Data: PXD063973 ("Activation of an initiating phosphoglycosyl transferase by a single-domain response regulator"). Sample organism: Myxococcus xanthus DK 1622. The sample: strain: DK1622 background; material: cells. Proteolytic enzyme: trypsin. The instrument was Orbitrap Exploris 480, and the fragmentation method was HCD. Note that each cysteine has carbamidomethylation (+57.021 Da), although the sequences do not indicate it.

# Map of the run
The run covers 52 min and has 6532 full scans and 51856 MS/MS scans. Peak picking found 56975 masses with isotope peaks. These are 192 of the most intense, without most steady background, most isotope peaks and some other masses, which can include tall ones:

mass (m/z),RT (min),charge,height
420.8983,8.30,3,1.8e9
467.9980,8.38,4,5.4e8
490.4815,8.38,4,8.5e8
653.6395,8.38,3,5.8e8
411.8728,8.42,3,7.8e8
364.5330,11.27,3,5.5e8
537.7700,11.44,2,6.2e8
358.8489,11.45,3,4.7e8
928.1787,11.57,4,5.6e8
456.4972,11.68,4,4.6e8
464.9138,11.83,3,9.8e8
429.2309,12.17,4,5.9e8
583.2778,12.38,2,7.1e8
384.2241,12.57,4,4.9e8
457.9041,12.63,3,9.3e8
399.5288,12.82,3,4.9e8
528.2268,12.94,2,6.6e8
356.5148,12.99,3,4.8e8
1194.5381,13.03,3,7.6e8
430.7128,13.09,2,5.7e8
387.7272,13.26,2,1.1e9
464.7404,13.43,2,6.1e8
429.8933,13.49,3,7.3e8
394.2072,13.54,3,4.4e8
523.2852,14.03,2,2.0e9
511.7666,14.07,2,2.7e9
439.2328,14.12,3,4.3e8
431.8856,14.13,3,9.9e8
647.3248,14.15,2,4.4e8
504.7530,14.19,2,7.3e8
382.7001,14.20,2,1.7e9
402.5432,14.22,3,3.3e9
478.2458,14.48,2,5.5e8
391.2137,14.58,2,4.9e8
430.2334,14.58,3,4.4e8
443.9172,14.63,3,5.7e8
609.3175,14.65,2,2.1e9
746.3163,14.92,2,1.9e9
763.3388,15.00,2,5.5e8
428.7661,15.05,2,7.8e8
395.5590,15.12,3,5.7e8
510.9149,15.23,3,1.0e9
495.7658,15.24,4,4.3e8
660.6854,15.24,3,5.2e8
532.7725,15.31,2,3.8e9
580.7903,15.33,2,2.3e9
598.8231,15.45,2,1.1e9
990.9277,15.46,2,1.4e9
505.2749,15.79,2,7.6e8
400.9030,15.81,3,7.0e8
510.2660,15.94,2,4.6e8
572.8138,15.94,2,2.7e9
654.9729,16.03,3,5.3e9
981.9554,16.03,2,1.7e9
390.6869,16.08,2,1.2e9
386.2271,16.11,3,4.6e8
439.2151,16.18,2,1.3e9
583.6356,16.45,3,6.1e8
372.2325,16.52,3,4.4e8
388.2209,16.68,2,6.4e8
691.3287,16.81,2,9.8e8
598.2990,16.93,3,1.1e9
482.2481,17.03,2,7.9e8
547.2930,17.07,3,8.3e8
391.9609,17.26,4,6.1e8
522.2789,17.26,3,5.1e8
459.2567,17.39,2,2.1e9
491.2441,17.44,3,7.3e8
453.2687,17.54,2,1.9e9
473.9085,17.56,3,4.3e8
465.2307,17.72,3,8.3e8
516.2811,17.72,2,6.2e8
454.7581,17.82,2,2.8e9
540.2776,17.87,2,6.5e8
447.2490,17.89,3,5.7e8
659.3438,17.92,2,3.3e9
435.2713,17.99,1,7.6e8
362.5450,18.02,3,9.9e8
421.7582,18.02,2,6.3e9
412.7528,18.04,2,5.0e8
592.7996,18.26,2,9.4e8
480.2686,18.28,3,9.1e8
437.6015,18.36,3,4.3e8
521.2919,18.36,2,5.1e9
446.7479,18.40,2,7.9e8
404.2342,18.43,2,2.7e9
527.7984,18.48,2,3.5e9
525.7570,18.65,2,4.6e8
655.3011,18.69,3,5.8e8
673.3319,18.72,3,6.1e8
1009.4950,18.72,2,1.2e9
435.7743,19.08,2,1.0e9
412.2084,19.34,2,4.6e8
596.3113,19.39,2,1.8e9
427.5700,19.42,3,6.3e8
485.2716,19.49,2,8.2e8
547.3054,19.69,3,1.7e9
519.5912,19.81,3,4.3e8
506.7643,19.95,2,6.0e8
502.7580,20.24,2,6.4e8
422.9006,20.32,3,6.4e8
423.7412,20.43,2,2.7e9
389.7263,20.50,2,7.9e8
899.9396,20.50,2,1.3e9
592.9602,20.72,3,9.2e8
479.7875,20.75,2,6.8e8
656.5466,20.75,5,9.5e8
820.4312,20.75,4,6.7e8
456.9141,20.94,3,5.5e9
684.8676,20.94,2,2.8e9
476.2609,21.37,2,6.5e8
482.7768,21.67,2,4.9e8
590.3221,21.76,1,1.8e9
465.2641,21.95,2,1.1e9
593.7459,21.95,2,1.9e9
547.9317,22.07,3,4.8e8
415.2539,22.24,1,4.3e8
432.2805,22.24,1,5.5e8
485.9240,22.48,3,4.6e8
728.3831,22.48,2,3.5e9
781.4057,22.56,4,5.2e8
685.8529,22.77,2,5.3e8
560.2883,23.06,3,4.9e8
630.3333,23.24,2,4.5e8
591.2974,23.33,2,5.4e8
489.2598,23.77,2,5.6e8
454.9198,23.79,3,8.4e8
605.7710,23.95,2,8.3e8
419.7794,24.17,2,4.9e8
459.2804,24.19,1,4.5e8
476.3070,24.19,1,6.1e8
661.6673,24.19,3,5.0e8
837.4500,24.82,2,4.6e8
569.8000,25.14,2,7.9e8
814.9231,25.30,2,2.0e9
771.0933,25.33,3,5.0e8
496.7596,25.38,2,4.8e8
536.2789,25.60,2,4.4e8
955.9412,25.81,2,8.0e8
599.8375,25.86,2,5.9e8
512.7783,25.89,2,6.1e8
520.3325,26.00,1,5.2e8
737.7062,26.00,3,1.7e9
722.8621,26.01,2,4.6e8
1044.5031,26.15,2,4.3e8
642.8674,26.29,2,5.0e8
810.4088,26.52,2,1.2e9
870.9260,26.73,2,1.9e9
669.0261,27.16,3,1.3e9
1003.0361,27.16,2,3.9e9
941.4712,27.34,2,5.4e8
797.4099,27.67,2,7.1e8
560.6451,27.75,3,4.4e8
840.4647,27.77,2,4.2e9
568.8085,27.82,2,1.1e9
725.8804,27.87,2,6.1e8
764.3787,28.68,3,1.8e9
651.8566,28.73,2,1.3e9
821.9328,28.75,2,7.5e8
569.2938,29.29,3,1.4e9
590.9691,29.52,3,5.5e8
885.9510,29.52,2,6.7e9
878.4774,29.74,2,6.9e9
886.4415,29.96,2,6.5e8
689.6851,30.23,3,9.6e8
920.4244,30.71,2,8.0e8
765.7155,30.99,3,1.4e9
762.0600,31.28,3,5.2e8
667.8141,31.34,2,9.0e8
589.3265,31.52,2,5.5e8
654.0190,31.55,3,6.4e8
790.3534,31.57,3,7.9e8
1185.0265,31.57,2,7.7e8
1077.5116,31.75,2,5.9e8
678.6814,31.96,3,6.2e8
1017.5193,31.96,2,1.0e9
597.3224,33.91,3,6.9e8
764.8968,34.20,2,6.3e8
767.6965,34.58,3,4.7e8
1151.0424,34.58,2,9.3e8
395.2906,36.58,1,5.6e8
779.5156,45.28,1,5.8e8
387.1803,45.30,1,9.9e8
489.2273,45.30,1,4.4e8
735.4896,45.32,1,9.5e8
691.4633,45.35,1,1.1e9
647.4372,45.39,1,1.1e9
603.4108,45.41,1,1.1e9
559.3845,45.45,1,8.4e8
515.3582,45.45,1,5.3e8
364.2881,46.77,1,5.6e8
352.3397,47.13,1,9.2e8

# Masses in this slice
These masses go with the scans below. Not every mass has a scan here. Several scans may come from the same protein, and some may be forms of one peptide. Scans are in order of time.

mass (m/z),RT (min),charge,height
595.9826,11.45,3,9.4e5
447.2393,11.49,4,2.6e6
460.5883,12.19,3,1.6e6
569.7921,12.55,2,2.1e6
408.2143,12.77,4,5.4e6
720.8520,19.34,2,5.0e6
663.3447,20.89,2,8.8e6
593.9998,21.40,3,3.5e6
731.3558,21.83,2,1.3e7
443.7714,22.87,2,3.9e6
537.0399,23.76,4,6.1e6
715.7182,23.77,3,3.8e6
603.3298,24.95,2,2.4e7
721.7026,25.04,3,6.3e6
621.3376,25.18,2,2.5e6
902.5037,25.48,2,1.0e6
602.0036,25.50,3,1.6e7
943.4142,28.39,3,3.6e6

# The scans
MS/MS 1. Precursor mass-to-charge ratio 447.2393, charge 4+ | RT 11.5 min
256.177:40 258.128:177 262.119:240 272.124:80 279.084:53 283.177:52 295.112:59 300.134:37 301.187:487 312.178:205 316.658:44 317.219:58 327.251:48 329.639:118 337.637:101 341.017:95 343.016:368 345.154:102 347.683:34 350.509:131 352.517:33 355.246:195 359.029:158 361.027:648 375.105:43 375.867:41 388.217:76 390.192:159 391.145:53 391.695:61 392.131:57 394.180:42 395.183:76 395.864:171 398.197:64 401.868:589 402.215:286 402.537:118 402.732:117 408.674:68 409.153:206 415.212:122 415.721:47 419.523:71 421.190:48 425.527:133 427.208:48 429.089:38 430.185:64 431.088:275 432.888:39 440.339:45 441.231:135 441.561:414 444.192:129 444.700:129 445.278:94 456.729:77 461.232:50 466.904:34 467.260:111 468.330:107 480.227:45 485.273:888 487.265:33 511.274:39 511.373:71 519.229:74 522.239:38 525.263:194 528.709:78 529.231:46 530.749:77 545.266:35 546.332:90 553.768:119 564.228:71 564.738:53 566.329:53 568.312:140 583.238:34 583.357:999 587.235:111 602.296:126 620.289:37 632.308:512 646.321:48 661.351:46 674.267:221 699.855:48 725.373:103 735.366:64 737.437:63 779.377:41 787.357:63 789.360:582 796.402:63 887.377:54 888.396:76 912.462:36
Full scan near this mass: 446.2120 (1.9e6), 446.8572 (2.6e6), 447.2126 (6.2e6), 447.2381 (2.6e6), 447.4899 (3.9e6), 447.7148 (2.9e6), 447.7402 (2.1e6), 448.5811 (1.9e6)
Annotation: b2 (256.177), b5-H2O 2+ (283.177), y3 (317.219), a3 (327.251), y11 3+ (350.509), b3 (355.246), b11 3+ (375.867), y13 3+ (401.868), y5 (445.278), y10 2+ (456.729), b14 3+ (466.904), b4 (468.330), y11 2+ (525.263), y12-NH3 2+ (545.266), y6 (546.332), y12 2+ (553.768), b5-NH3 (566.329), b5 (583.357), y13 2+ (602.296), y7 (661.351), b14 2+ (699.855), b15 2+ (735.366), b7 (737.437), y10 (912.462)
Leading candidate: RVVIDPGHGGHDTGAIGK (confidence 0.99)
From: N-acetylmuramoyl-L-alanine amidase (MXAN_3886, Q1D5K7)
Likely interfering peptide: M[Oxidation]MTATLSCDHR/3 at m/z 446.86, with b2 (279.084), y2 (312.178), y3 (427.208), y4 (587.235), y5 (674.267), y6 (787.357), y7 (888.396)

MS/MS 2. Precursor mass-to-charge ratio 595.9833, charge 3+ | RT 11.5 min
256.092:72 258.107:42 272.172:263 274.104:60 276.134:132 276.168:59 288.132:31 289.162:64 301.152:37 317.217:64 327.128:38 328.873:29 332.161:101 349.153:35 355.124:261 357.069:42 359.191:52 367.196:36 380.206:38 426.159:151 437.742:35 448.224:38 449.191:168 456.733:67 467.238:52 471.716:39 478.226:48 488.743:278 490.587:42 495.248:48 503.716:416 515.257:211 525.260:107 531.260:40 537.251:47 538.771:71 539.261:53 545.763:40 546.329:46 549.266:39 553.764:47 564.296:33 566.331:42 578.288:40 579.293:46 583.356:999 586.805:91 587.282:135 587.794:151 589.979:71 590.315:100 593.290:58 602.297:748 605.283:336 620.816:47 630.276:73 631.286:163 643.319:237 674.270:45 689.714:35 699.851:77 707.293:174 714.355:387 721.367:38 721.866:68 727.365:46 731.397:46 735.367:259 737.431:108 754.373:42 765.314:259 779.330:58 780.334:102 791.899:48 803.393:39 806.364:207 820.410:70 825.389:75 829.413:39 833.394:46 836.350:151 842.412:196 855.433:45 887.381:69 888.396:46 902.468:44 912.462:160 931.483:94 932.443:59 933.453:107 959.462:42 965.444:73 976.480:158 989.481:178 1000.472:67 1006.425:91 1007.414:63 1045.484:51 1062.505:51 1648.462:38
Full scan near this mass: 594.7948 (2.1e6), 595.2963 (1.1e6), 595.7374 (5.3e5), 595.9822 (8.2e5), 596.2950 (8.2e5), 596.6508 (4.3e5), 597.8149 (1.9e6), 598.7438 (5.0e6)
The same neutral mass as scan 1, in a different charge state and at about the same time. The peaks in common include scan 1's b15 2+, y3, y6, y10, y10 2+, y11 2+, y12 2+ and y13 2+.
Annotation: int DTG-H2O (256.092), int DTG (274.104), y3 (317.217), b8 2+ (437.742), y10-NH3 2+ (448.224), y10 2+ (456.733), y11 2+ (525.260), y6 (546.329), y12 2+ (553.764), b5-NH3 (566.331), b5 (583.356), precursor-H2O 3+ (589.979), precursor-NH3 3+ (590.315), y13-H2O 2+ (593.290), y13 2+ (602.297), b12 2+ (620.816), b14 2+ (699.851), b15 2+ (735.367), b7 (737.431), b16 2+ (791.899), b17 2+ (820.410), y9 (855.433), y10 (912.462)
Leading candidate: RVVIDPGHGGHDTGAIGK (confidence 0.99)
From: N-acetylmuramoyl-L-alanine amidase (MXAN_3886, Q1D5K7)

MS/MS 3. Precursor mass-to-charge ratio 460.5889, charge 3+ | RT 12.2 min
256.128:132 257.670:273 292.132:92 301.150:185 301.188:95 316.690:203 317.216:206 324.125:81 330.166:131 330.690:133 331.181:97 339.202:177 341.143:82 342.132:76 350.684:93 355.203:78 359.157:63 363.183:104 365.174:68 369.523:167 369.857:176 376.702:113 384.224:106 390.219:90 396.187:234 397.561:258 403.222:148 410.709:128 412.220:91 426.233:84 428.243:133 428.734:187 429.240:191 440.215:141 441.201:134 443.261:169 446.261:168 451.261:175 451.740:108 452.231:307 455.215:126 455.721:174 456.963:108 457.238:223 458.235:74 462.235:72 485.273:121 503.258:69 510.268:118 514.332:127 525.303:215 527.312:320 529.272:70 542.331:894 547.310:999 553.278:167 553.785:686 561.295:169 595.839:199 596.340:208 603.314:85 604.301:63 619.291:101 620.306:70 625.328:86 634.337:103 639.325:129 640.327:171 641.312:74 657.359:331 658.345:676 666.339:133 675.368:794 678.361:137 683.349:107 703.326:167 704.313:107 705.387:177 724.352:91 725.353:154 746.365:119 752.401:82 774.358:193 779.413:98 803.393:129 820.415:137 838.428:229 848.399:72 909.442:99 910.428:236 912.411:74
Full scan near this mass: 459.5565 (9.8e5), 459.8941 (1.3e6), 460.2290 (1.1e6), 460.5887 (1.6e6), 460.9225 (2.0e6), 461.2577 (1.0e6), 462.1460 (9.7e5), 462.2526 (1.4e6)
Annotation: int SNV (301.150), y3 (317.216), int TEV (330.166), int QTE-H2O (341.143), int QTE (359.157), y7-H2O 2+ (410.709), b4-NH3 (426.233), y4-H2O (428.243), y4-NH3 (429.240), b4 (443.261), y4 (446.261), a5 (514.332), b5-NH3 (525.303), b5 (542.331), y5 (547.310), y11-NH3 2+ (625.328), y6-H2O (657.359), y6-NH3 (658.345), y6 (675.368), b6 (705.387), y7-H2O (820.415), y7 (838.428)
Leading candidate: LKSNVYQTEVAK (confidence 0.99)
From: N-acetylmuramoyl-L-alanine amidase (MXAN_3886, Q1D5K7)

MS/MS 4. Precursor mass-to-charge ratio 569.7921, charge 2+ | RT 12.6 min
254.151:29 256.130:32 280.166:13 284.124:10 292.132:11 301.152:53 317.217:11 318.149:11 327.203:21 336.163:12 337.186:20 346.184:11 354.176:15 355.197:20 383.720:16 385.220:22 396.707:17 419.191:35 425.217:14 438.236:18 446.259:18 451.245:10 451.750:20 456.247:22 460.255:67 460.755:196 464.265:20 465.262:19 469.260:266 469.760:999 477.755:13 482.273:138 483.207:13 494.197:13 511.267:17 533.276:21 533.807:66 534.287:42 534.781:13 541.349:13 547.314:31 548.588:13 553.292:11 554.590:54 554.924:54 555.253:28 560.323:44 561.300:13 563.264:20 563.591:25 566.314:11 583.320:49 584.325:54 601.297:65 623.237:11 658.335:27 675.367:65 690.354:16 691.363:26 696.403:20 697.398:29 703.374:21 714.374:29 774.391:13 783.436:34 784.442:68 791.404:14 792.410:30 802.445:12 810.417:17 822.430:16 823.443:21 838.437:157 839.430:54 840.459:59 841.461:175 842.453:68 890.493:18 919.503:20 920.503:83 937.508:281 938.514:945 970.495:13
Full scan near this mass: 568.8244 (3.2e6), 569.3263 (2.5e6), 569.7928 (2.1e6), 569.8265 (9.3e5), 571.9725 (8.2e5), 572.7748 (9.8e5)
Against scan 3, this peptide measures about 241.18 Da lighter. Recurring here: scan 3's y3, y4, y5, y6 and y7. Moved by the same mass: that scan's b5 to 301.152 (b3 here).
Annotation: b3-NH3 (284.124), b3 (301.152), y3 (317.217), y4 (446.259), y8-H2O 2+ (460.255), y8 2+ (469.260), y5 (547.314), y6-NH3 (658.335), y6 (675.367), y7 (838.437), y8-H2O (919.503), y8 (937.508)
Leading candidate: SNVYQTEVAK (confidence 0.75)
From: N-acetylmuramoyl-L-alanine amidase (MXAN_3886, Q1D5K7), if the peptide is right

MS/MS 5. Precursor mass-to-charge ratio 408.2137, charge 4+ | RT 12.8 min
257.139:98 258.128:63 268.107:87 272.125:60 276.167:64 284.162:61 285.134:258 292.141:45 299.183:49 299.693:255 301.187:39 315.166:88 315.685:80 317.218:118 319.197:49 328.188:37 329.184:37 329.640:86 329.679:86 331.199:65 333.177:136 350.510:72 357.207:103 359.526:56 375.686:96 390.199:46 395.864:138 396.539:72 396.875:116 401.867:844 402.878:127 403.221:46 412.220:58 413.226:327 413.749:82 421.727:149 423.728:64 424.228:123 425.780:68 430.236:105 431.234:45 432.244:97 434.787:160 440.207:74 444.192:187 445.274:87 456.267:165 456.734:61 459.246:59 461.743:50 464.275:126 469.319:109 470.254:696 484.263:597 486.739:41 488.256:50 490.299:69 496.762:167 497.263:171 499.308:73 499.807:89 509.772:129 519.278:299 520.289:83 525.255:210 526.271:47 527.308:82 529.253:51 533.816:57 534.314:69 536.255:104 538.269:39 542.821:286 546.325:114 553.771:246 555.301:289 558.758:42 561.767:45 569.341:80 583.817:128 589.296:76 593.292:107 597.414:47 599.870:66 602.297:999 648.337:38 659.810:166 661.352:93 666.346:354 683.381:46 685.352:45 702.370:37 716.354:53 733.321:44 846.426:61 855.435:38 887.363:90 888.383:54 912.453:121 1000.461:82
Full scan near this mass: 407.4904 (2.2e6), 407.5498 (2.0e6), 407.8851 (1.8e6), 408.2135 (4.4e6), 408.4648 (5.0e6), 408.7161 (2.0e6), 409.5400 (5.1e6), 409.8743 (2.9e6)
Compared with scan 2, the neutral mass is about 156.10 Da lighter. The peaks in common include scan 2's y3, y6, y9, y10, y10 2+, y11 2+, y12 2+ and y13 2+.
Annotation: int PGH (292.141), y3 (317.218), int VID (328.188), y11 3+ (350.510), b12 3+ (395.864), y13 3+ (401.867), y14 3+ (440.207), y5 (445.274), y10 2+ (456.734), y11 2+ (525.255), y6 (546.325), y12 2+ (553.771), b12 2+ (593.292), y13 2+ (602.297), y14 2+ (659.810), y7 (661.352), y15 2+ (716.354), y9 (855.435), y10 (912.453)
Leading candidate: VVIDPGHGGHDTGAIGK (confidence 0.99)
From: N-acetylmuramoyl-L-alanine amidase (MXAN_3886, Q1D5K7)

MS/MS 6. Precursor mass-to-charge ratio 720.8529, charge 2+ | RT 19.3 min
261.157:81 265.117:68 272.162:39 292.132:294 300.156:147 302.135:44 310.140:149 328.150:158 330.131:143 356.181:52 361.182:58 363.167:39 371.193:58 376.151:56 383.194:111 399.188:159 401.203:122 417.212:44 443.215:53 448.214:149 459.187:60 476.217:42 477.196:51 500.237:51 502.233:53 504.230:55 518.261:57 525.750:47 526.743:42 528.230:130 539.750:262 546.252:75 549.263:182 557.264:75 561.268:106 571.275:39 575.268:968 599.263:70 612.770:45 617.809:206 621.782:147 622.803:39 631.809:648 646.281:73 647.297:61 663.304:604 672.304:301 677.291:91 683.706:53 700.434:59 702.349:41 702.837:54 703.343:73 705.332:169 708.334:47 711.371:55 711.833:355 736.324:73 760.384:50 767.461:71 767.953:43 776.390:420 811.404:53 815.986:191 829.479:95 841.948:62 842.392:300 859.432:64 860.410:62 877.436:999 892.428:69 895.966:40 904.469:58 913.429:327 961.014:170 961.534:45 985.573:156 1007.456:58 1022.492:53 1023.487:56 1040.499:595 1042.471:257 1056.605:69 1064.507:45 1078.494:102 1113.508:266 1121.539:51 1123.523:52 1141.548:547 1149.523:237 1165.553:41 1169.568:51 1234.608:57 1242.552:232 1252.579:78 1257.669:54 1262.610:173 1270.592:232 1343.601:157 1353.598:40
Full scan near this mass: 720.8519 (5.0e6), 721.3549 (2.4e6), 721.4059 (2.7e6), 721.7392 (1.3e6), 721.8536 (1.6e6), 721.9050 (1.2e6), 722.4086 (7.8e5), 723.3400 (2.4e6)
Annotation: a3 (272.162), b3 (300.156), y3 (361.182), b4-H2O (383.194), b4 (401.203), y4 (448.214), b5-H2O (546.252), y5 (549.263), y10 2+ (571.275), y6-NH3 (646.281), b6-H2O (647.297), y6 (663.304), b7-H2O (760.384), y7 (776.390), y8-H2O (859.432), y8-NH3 (860.410), y8 (877.436), y9-H2O (1022.492), y9-H2O iso1 (1023.487), y9 (1040.499), y10 (1141.548), y11-H2O (1252.579), y11 (1270.592)
Leading candidate: GIETYTLNTSADR (confidence 0.99)
From: N-acetylmuramoyl-L-alanine amidase (MXAN_3886, Q1D5K7)

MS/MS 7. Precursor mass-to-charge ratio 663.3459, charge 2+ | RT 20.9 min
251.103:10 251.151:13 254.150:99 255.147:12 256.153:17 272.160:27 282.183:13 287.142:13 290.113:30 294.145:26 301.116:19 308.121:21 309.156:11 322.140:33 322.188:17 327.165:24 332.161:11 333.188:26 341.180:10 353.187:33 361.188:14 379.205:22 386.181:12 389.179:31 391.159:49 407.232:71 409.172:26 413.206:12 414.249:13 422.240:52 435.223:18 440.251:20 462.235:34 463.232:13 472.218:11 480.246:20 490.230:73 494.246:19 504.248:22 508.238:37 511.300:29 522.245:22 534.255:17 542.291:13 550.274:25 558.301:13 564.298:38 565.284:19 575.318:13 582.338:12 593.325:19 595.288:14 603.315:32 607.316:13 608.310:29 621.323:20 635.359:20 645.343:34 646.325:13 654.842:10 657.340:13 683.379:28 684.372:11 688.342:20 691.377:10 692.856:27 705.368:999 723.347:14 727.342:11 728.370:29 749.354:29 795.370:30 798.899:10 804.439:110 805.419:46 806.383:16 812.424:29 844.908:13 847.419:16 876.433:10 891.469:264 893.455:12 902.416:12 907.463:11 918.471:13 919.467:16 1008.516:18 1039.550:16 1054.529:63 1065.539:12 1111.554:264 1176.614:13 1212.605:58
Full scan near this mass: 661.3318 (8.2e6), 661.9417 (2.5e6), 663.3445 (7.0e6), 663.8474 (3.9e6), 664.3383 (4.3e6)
Annotation: int YS (251.103), b3-H2O (254.150), b3 (272.160), int GYS-H2O (290.113), int GYS (308.121), int TGY (322.140), int SVPG (341.180), y7 2+ (353.187), int TGYS (409.172), b4 (435.223), b5-H2O (504.248), a6 (593.325), b6-H2O (603.315), y6 (608.310), b6 (621.323), y7-NH3 (688.342), y7 (705.368), y8 (804.439), y9 (891.469), y10 (1054.529), y11 (1111.554), y12 (1212.605)
Leading candidate: ITGYSVPGGYGVR (confidence 0.99)
From: Biotin carboxylase (accC, Q1D0B9)

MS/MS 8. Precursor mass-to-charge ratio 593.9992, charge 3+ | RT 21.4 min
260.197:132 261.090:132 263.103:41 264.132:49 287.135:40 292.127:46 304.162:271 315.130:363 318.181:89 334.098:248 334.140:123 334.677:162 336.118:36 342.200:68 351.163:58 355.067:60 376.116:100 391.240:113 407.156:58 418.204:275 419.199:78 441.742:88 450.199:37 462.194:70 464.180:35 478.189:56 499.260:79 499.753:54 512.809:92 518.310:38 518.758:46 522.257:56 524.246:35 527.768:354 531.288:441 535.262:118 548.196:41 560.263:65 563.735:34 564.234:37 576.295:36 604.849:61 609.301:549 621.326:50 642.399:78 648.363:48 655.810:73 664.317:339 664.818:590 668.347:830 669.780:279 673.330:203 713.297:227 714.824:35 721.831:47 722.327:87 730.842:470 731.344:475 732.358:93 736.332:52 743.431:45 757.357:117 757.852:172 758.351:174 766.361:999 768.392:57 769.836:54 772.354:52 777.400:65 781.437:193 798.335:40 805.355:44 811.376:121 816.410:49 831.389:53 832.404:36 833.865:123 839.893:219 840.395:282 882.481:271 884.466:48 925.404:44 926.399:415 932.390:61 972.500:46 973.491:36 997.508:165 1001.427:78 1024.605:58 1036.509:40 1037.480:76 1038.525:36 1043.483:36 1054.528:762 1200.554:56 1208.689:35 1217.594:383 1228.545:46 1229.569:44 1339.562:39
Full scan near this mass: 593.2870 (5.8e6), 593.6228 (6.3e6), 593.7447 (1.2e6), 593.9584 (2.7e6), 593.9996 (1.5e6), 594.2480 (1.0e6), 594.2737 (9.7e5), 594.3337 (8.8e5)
Annotation: y9 2+ (512.809), y11 2+ (604.849), y5 (642.399), y12 2+ (648.363), y6 (743.431), y14-H2O 2+ (768.392), y14 2+ (777.400), y9 (1024.605), y11 (1208.689)
Leading candidate: LIEESPSPALTPELRK (confidence 0.45)
From: Biotin carboxylase (accC, Q1D0B9), if the peptide is right

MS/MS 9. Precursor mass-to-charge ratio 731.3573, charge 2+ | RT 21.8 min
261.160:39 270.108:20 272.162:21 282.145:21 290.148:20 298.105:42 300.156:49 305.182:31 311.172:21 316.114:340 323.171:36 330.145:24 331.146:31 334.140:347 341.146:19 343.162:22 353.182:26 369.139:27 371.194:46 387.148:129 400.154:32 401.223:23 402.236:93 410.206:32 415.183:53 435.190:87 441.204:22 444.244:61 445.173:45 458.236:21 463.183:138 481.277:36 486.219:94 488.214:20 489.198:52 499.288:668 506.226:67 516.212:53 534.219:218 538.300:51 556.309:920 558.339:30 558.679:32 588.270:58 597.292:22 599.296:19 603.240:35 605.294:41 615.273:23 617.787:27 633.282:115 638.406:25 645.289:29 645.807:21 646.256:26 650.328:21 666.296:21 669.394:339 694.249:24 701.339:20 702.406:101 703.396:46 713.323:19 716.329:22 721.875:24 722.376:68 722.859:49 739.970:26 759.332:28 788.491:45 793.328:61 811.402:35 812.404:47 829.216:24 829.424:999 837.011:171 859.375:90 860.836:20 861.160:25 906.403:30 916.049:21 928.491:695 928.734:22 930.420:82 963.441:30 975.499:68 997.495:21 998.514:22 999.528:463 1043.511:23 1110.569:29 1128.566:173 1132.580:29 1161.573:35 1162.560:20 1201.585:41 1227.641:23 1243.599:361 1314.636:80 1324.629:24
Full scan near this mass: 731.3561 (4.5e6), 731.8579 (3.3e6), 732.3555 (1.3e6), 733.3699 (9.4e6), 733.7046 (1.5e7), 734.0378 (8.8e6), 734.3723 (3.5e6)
Annotation: int EAV-H2O (282.145), int ADE-H2O (298.105), int EAV (300.156), y3 (305.182), int ADE (316.114), int GPPA (323.171), int AVC (331.146), b3 (334.140), int PPAS (353.182), int ADEA (387.148), y4 (402.236), int DEAV (415.183), a4 (435.190), b4-H2O (445.173), b4 (463.183), y5-H2O (481.277), y5 (499.288), a5 (506.226), b5-H2O (516.212), b5 (534.219), y6-H2O (538.300), y6 (556.309), a6 (605.294), b6-H2O (615.273), b6 (633.282), y7 (669.394), y8-NH3 (812.404), y8 (829.424), b8 (906.403), y9 (928.491), y10 (999.528), y11-H2O (1110.569), y11 (1128.566), y12 (1243.599), y13 (1314.636)
Leading candidate: FADEAVCIGPPASK (confidence 0.99)
From: Biotin carboxylase (accC, Q1D0B9)

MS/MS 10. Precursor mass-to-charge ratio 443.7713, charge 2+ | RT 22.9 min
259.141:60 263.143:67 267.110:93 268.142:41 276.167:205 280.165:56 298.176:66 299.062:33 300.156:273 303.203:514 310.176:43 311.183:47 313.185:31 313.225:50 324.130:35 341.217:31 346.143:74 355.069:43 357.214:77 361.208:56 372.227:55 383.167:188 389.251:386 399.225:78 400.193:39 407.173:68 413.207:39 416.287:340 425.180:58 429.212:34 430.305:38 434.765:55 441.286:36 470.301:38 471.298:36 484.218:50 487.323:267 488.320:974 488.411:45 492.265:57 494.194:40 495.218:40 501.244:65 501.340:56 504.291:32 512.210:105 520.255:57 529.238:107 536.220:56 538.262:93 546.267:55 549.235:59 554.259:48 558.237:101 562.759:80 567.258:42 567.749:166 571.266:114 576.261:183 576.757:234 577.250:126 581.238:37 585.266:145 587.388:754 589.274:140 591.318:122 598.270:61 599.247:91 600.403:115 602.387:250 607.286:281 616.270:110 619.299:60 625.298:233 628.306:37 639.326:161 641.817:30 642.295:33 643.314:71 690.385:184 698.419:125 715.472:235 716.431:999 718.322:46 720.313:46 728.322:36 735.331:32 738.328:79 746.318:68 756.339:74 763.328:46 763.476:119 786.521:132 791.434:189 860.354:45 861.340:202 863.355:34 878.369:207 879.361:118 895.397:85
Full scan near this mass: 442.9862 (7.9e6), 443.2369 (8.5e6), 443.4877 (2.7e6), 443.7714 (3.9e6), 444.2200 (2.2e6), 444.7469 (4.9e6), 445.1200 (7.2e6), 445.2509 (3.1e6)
Annotation: y2-NH3 (259.141), y2 (276.167), b3 (300.156), y3-NH3 (372.227), y3 (389.251), b4 (399.225), precursor-H2O 2+ (434.765), y4-NH3 (471.298), y4 (488.320), y5 (587.388), y6-H2O (698.419), y6 (716.431)
Leading candidate: GLEVVLTR (confidence 0.99)
From: N-acetylmuramoyl-L-alanine amidase (MXAN_3886, Q1D5K7)
Likely interfering peptide: QRDESFDKYIALGVK/4 at m/z 442.98, with y3 (303.203), b3 (400.193), y4 (416.287), y5 (487.323), b4 (529.238), b5 (616.270), y7 (763.476), b7 (878.369)

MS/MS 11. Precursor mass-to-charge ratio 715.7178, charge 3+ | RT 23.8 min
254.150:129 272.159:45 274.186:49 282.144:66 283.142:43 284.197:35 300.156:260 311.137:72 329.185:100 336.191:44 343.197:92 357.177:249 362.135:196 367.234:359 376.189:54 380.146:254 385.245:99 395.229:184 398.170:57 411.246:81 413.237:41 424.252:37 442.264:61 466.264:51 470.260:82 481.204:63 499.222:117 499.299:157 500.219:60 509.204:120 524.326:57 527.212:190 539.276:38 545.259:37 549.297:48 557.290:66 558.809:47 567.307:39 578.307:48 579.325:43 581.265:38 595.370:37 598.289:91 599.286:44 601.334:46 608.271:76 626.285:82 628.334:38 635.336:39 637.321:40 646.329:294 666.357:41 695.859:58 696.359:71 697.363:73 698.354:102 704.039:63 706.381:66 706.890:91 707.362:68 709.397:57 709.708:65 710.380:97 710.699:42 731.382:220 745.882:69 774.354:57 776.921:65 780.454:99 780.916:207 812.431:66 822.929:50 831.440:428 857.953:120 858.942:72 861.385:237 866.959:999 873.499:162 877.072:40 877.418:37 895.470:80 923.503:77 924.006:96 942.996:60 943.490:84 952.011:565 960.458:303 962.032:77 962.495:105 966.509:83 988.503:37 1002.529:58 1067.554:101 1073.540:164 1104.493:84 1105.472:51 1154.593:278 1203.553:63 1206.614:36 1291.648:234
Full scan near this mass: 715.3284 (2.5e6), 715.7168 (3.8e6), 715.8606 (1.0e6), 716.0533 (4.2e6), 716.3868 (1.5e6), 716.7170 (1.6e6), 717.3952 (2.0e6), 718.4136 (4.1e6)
Annotation: a3 (272.159), y2 (274.186), b3-H2O (282.144), int LGI (284.197), b3 (300.156), int GIAT (343.197), a4 (385.245), b4-H2O (395.229), y3 (411.246), b4 (413.237), b5-H2O (466.264), y4 (524.326), b6-H2O (567.307), y5 (595.370), y12-H2O 2+ (637.321), y12 2+ (646.329), y13 2+ (695.859), y13 2+ iso1 (696.359), precursor-H2O 3+ (709.708), y14 2+ (731.382), y7 (780.454), y15 2+ (780.916), y16-NH3 2+ (822.929), y16 2+ (831.440), y17-H2O 2+ (857.953), b18-H2O 2+ (858.942), y17 2+ (866.959), y8 (895.470), y18 2+ (923.503), y18 2+ iso1 (924.006), y19-H2O 2+ (942.996), y19-NH3 2+ (943.490), y19 2+ (952.011), y9 (966.509), y10 (1067.554), y11 (1154.593), y12 (1291.648)
Leading candidate: ELGIATVAVHSTADANALHVR (confidence 0.99)
From: Biotin carboxylase (accC, Q1D0B9)

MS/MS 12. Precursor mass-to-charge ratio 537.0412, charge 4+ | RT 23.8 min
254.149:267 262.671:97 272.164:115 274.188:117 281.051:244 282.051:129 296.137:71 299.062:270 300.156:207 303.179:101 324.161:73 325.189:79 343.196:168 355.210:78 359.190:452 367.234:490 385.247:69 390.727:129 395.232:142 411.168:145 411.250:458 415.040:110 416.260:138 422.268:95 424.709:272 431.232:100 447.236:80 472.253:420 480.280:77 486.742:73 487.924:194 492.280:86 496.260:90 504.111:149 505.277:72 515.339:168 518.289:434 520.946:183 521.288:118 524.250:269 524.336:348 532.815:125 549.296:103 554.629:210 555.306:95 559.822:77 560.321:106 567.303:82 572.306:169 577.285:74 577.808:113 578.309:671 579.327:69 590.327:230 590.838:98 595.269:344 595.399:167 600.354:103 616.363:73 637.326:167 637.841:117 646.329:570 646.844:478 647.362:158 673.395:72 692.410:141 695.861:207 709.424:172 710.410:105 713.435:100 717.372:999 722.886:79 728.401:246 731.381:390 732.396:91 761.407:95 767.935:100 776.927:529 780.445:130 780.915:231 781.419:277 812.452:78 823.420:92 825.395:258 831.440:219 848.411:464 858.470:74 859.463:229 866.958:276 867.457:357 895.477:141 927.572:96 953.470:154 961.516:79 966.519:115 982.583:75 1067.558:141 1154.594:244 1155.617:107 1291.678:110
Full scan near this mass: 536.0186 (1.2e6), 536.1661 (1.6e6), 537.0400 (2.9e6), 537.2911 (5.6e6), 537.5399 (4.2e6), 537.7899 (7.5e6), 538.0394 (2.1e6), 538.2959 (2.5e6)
The same neutral mass as scan 11, at another charge and at about the same time. Recurring here: scan 11's y10, y11, y12 2+, y13 2+, y14 2+, y15 2+, y16 2+ and y17 2+.
Annotation: y4 2+ (262.671), a3 (272.164), y2 (274.188), b3 (300.156), int GIAT (343.196), y6 2+ (355.210), int IATV (385.247), y7 2+ (390.727), b4-H2O (395.232), y3 (411.250), y14 3+ (487.924), y15 3+ (520.946), y4 (524.336), y16 3+ (554.629), y11 2+ (577.808), y17 3+ (578.309), b12 2+ (590.327), y12-H2O 2+ (637.326), y12 2+ (646.329), y13 2+ (695.861), y14 2+ (731.381), y7 (780.445), y15 2+ (780.915), y15 2+ iso1 (781.419), y16 2+ (831.440), y17 2+ (866.958), y17 2+ iso1 (867.457), y8 (895.477), y9 (966.519), y10 (1067.558), y11 (1154.594)
Leading candidate: ELGIATVAVHSTADANALHVR (confidence 0.99)
From: Biotin carboxylase (accC, Q1D0B9)
Likely interfering peptide: SHADLAPYIDHTLLKPEAR/4 at m/z 537.54, with b3 (296.137), y4 (472.253), b5 (524.250), y6 (713.435)

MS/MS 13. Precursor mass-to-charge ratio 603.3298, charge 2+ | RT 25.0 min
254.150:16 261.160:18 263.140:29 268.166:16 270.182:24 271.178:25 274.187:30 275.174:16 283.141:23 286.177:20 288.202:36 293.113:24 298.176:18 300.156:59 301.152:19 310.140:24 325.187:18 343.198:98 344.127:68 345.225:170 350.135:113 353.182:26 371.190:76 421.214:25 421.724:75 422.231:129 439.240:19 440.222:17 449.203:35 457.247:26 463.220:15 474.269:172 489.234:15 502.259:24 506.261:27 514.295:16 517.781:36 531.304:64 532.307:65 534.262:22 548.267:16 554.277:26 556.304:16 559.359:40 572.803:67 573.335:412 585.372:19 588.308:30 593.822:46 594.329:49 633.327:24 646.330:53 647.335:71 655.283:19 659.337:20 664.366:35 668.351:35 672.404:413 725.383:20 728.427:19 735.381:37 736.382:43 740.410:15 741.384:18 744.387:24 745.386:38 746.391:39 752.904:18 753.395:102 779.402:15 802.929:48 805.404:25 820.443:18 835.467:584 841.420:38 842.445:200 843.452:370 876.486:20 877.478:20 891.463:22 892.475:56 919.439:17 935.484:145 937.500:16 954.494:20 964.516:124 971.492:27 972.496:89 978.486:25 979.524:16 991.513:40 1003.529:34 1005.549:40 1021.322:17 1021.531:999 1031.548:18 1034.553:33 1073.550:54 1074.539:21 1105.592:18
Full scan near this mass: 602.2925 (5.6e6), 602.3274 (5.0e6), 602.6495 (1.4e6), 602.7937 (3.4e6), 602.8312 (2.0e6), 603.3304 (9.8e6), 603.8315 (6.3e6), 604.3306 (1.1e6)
Annotation: int YV (263.140), y2-NH3 (271.178), y2 (288.202), int EY (293.113), int LGE (300.156), a4 (343.198), y3 (345.225), int GEY (350.135), b4-H2O (353.182), b4 (371.190), int GEYV (449.203), y4-NH3 (457.247), int LGEY (463.220), y4 (474.269), y9-H2O 2+ (502.259), a5 (506.261), b5 (534.262), y5-NH3 (556.304), y5 (573.335), precursor-H2O 2+ (594.329), b6 (633.327), y6 (672.404), y7 (835.467), y8 (964.516), y9-H2O (1003.529), y9 (1021.531), b10 (1031.548)
Leading candidate: ALGEYVVEGIR (confidence 0.99)
From: Biotin carboxylase (accC, Q1D0B9)

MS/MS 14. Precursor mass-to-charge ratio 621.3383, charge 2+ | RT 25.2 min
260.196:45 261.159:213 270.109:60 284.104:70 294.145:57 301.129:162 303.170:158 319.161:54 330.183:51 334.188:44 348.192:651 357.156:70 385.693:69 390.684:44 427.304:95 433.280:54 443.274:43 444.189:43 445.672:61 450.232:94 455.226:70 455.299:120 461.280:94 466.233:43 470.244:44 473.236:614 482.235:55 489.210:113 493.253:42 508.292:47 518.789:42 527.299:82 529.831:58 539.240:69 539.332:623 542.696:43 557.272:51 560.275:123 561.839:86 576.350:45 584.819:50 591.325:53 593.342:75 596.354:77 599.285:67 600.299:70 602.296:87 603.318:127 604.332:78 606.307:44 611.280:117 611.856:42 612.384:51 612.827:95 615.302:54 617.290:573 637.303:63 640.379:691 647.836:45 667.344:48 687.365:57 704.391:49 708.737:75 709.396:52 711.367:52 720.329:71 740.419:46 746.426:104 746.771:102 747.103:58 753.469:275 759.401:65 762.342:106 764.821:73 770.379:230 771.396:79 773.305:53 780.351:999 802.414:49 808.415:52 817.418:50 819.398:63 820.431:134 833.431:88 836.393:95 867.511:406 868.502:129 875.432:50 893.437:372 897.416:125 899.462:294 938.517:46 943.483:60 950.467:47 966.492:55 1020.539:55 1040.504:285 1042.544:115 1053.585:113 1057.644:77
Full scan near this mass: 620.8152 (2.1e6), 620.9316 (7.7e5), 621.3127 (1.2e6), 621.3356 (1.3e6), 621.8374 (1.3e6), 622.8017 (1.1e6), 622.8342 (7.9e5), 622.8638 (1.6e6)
Annotation: b3-H2O (357.156), b4 (489.210), y9-NH3 2+ (518.789), y9 2+ (527.299), y5 (539.332), b5 (602.296), precursor-NH3 2+ (612.827), y6 (640.379), y7 (753.469), y8 (867.511), y9 (1053.585)
Leading candidate: STWNITPGPIR (confidence 0.98)
From: 1-acyl-sn-glycerol-3-phosphate acyltransferase (MXAN_3330, Q1D744)

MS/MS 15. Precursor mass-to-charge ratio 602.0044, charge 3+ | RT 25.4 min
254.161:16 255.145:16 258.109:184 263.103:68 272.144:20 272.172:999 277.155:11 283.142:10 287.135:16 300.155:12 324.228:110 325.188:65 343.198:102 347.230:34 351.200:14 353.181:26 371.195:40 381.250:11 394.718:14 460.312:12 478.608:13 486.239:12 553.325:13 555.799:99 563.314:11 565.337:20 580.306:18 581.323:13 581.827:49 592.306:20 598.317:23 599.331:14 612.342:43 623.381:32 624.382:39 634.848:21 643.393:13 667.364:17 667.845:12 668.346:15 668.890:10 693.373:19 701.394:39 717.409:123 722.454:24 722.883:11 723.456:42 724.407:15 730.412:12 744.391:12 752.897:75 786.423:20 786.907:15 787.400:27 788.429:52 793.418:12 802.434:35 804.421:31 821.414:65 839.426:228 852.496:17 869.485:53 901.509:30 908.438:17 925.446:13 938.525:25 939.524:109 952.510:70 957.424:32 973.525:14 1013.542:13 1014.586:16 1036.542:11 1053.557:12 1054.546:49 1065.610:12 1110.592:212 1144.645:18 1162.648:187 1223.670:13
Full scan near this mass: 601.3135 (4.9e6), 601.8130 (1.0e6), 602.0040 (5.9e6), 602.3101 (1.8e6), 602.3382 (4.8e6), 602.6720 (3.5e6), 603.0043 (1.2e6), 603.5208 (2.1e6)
Annotation: y2-H2O (254.161), y2-NH3 (255.145), b3 (258.109), y2 (272.172), int LPL (324.228), a4 (343.198), b4-H2O (353.181), b4 (371.195), int GLPL (381.250), y11 2+ (555.799), b6-H2O (563.314), int PLLPGS (565.337), int PGTVKD (598.317), y12 2+ (612.342), y13 2+ (668.890), y14 2+ (717.409), y8 (869.485), y10 (1013.542), y11 (1110.592), y12 (1223.670)
Leading candidate: EAGLPLLPGSPGTVKDPR (confidence 0.90)
From: Biotin carboxylase (accC, Q1D0B9)

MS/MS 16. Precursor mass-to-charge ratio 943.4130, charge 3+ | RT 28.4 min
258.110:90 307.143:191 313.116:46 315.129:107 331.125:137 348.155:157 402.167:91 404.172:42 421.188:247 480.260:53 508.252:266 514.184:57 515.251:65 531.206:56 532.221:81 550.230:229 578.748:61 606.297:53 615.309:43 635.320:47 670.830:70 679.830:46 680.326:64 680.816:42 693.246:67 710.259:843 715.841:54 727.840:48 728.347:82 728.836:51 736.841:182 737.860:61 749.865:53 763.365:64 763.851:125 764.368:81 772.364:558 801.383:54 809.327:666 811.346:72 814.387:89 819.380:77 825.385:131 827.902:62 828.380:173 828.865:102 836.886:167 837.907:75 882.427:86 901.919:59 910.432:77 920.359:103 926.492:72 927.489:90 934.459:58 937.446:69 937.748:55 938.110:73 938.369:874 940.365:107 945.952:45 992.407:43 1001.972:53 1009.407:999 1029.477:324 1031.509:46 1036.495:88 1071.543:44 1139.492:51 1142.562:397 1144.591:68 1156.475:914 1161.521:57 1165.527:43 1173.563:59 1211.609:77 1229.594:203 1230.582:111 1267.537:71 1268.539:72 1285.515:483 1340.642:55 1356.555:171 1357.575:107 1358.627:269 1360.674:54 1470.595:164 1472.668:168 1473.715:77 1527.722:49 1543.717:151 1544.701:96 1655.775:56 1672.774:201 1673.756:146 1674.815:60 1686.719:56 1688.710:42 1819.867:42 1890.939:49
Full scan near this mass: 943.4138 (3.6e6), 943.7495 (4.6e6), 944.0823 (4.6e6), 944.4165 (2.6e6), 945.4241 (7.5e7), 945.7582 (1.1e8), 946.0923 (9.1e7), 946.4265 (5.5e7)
Annotation: b3 (258.110), y2 (307.143), int SEN-H2O (313.116), int ENA (315.129), int SEN (331.125), int AEF (348.155), y3 (421.188), a5 (480.260), b5 (508.252), b10 2+ (515.251), y4-H2O (532.221), y4 (550.230), y9 2+ (578.748), b12-H2O 2+ (606.297), b12 2+ (615.309), int PGYGFL (635.320), b13 2+ (679.830), b13 2+ iso1 (680.326), y5-NH3 (693.246), y5 (710.259), b14-H2O 2+ (727.840), b14-H2O 2+ iso1 (728.347), b14 2+ (736.841), b15-H2O 2+ (763.365), b15-NH3 2+ (763.851), b15 2+ (772.364), y6 (809.327), b8 (825.385), b16-NH3 2+ (828.380), b16 2+ (836.886), b17-NH3 2+ (901.919), b17 2+ (910.432), y7-H2O (920.359), precursor-NH3 3+ (937.748), y7 (938.369), b18 2+ (945.952), y8 (1009.407), b10 (1029.477), b11 (1142.562), y9 (1156.475), b12 (1229.594), y10 (1285.515), b13-H2O (1340.642), y11 (1356.555), b13 (1358.627), y12 (1470.595), b14 (1472.668), b15 (1543.717), b16 (1672.774)
Leading candidate: ADAIHPGYGFLSENAEFAEVCENCK (confidence 0.99)
From: Biotin carboxylase (accC, Q1D0B9)

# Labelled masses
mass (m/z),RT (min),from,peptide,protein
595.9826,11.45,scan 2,RVVIDPGHGGHDTGAIGK,N-acetylmuramoyl-L-alanine amidase (Q1D5K7)
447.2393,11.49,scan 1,RVVIDPGHGGHDTGAIGK,N-acetylmuramoyl-L-alanine amidase (Q1D5K7)
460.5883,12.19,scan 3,LKSNVYQTEVAK,N-acetylmuramoyl-L-alanine amidase (Q1D5K7)
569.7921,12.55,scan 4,SNVYQTEVAK (uncertain),"N-acetylmuramoyl-L-alanine amidase (Q1D5K7), if the peptide is right"
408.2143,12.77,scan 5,VVIDPGHGGHDTGAIGK,N-acetylmuramoyl-L-alanine amidase (Q1D5K7)
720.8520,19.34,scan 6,GIETYTLNTSADR,N-acetylmuramoyl-L-alanine amidase (Q1D5K7)
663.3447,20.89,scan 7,ITGYSVPGGYGVR,accC
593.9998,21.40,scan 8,LIEESPSPALTPELRK (only a guess),"accC, if the peptide is right"
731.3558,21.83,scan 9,FADEAVCIGPPASK,accC
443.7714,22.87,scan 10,GLEVVLTR,N-acetylmuramoyl-L-alanine amidase (Q1D5K7)
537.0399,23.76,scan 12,ELGIATVAVHSTADANALHVR,accC
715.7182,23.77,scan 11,ELGIATVAVHSTADANALHVR,accC
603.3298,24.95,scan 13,ALGEYVVEGIR,accC
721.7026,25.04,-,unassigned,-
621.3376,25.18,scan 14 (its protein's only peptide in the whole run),STWNITPGPIR,1-acyl-sn-glycerol-3-phosphate acyltransferase (Q1D744) (rests on one peptide)
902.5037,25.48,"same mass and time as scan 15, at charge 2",EAGLPLLPGSPGTVKDPR,accC
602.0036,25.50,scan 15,EAGLPLLPGSPGTVKDPR,accC
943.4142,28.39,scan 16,ADAIHPGYGFLSENAEFAEVCENCK,accC

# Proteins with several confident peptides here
- Scans 1, 2, 3, 5, 6 and 10: 5 peptides of N-acetylmuramoyl-L-alanine amidase (MXAN_3886, Q1D5K7). These scans cover residues 375-392, 416-423, 461-473 and 568-579 of its 599 residues. Scan 4 may belong here too.
- Scans 7, 9, 11, 12, 13, 15 and 16: 6 peptides of Biotin carboxylase (accC, Q1D0B9). These scans cover residues 23-57, 75-99, 125-142, 354-366 and 405-415 of its 461 residues. Scan 8 may belong here too.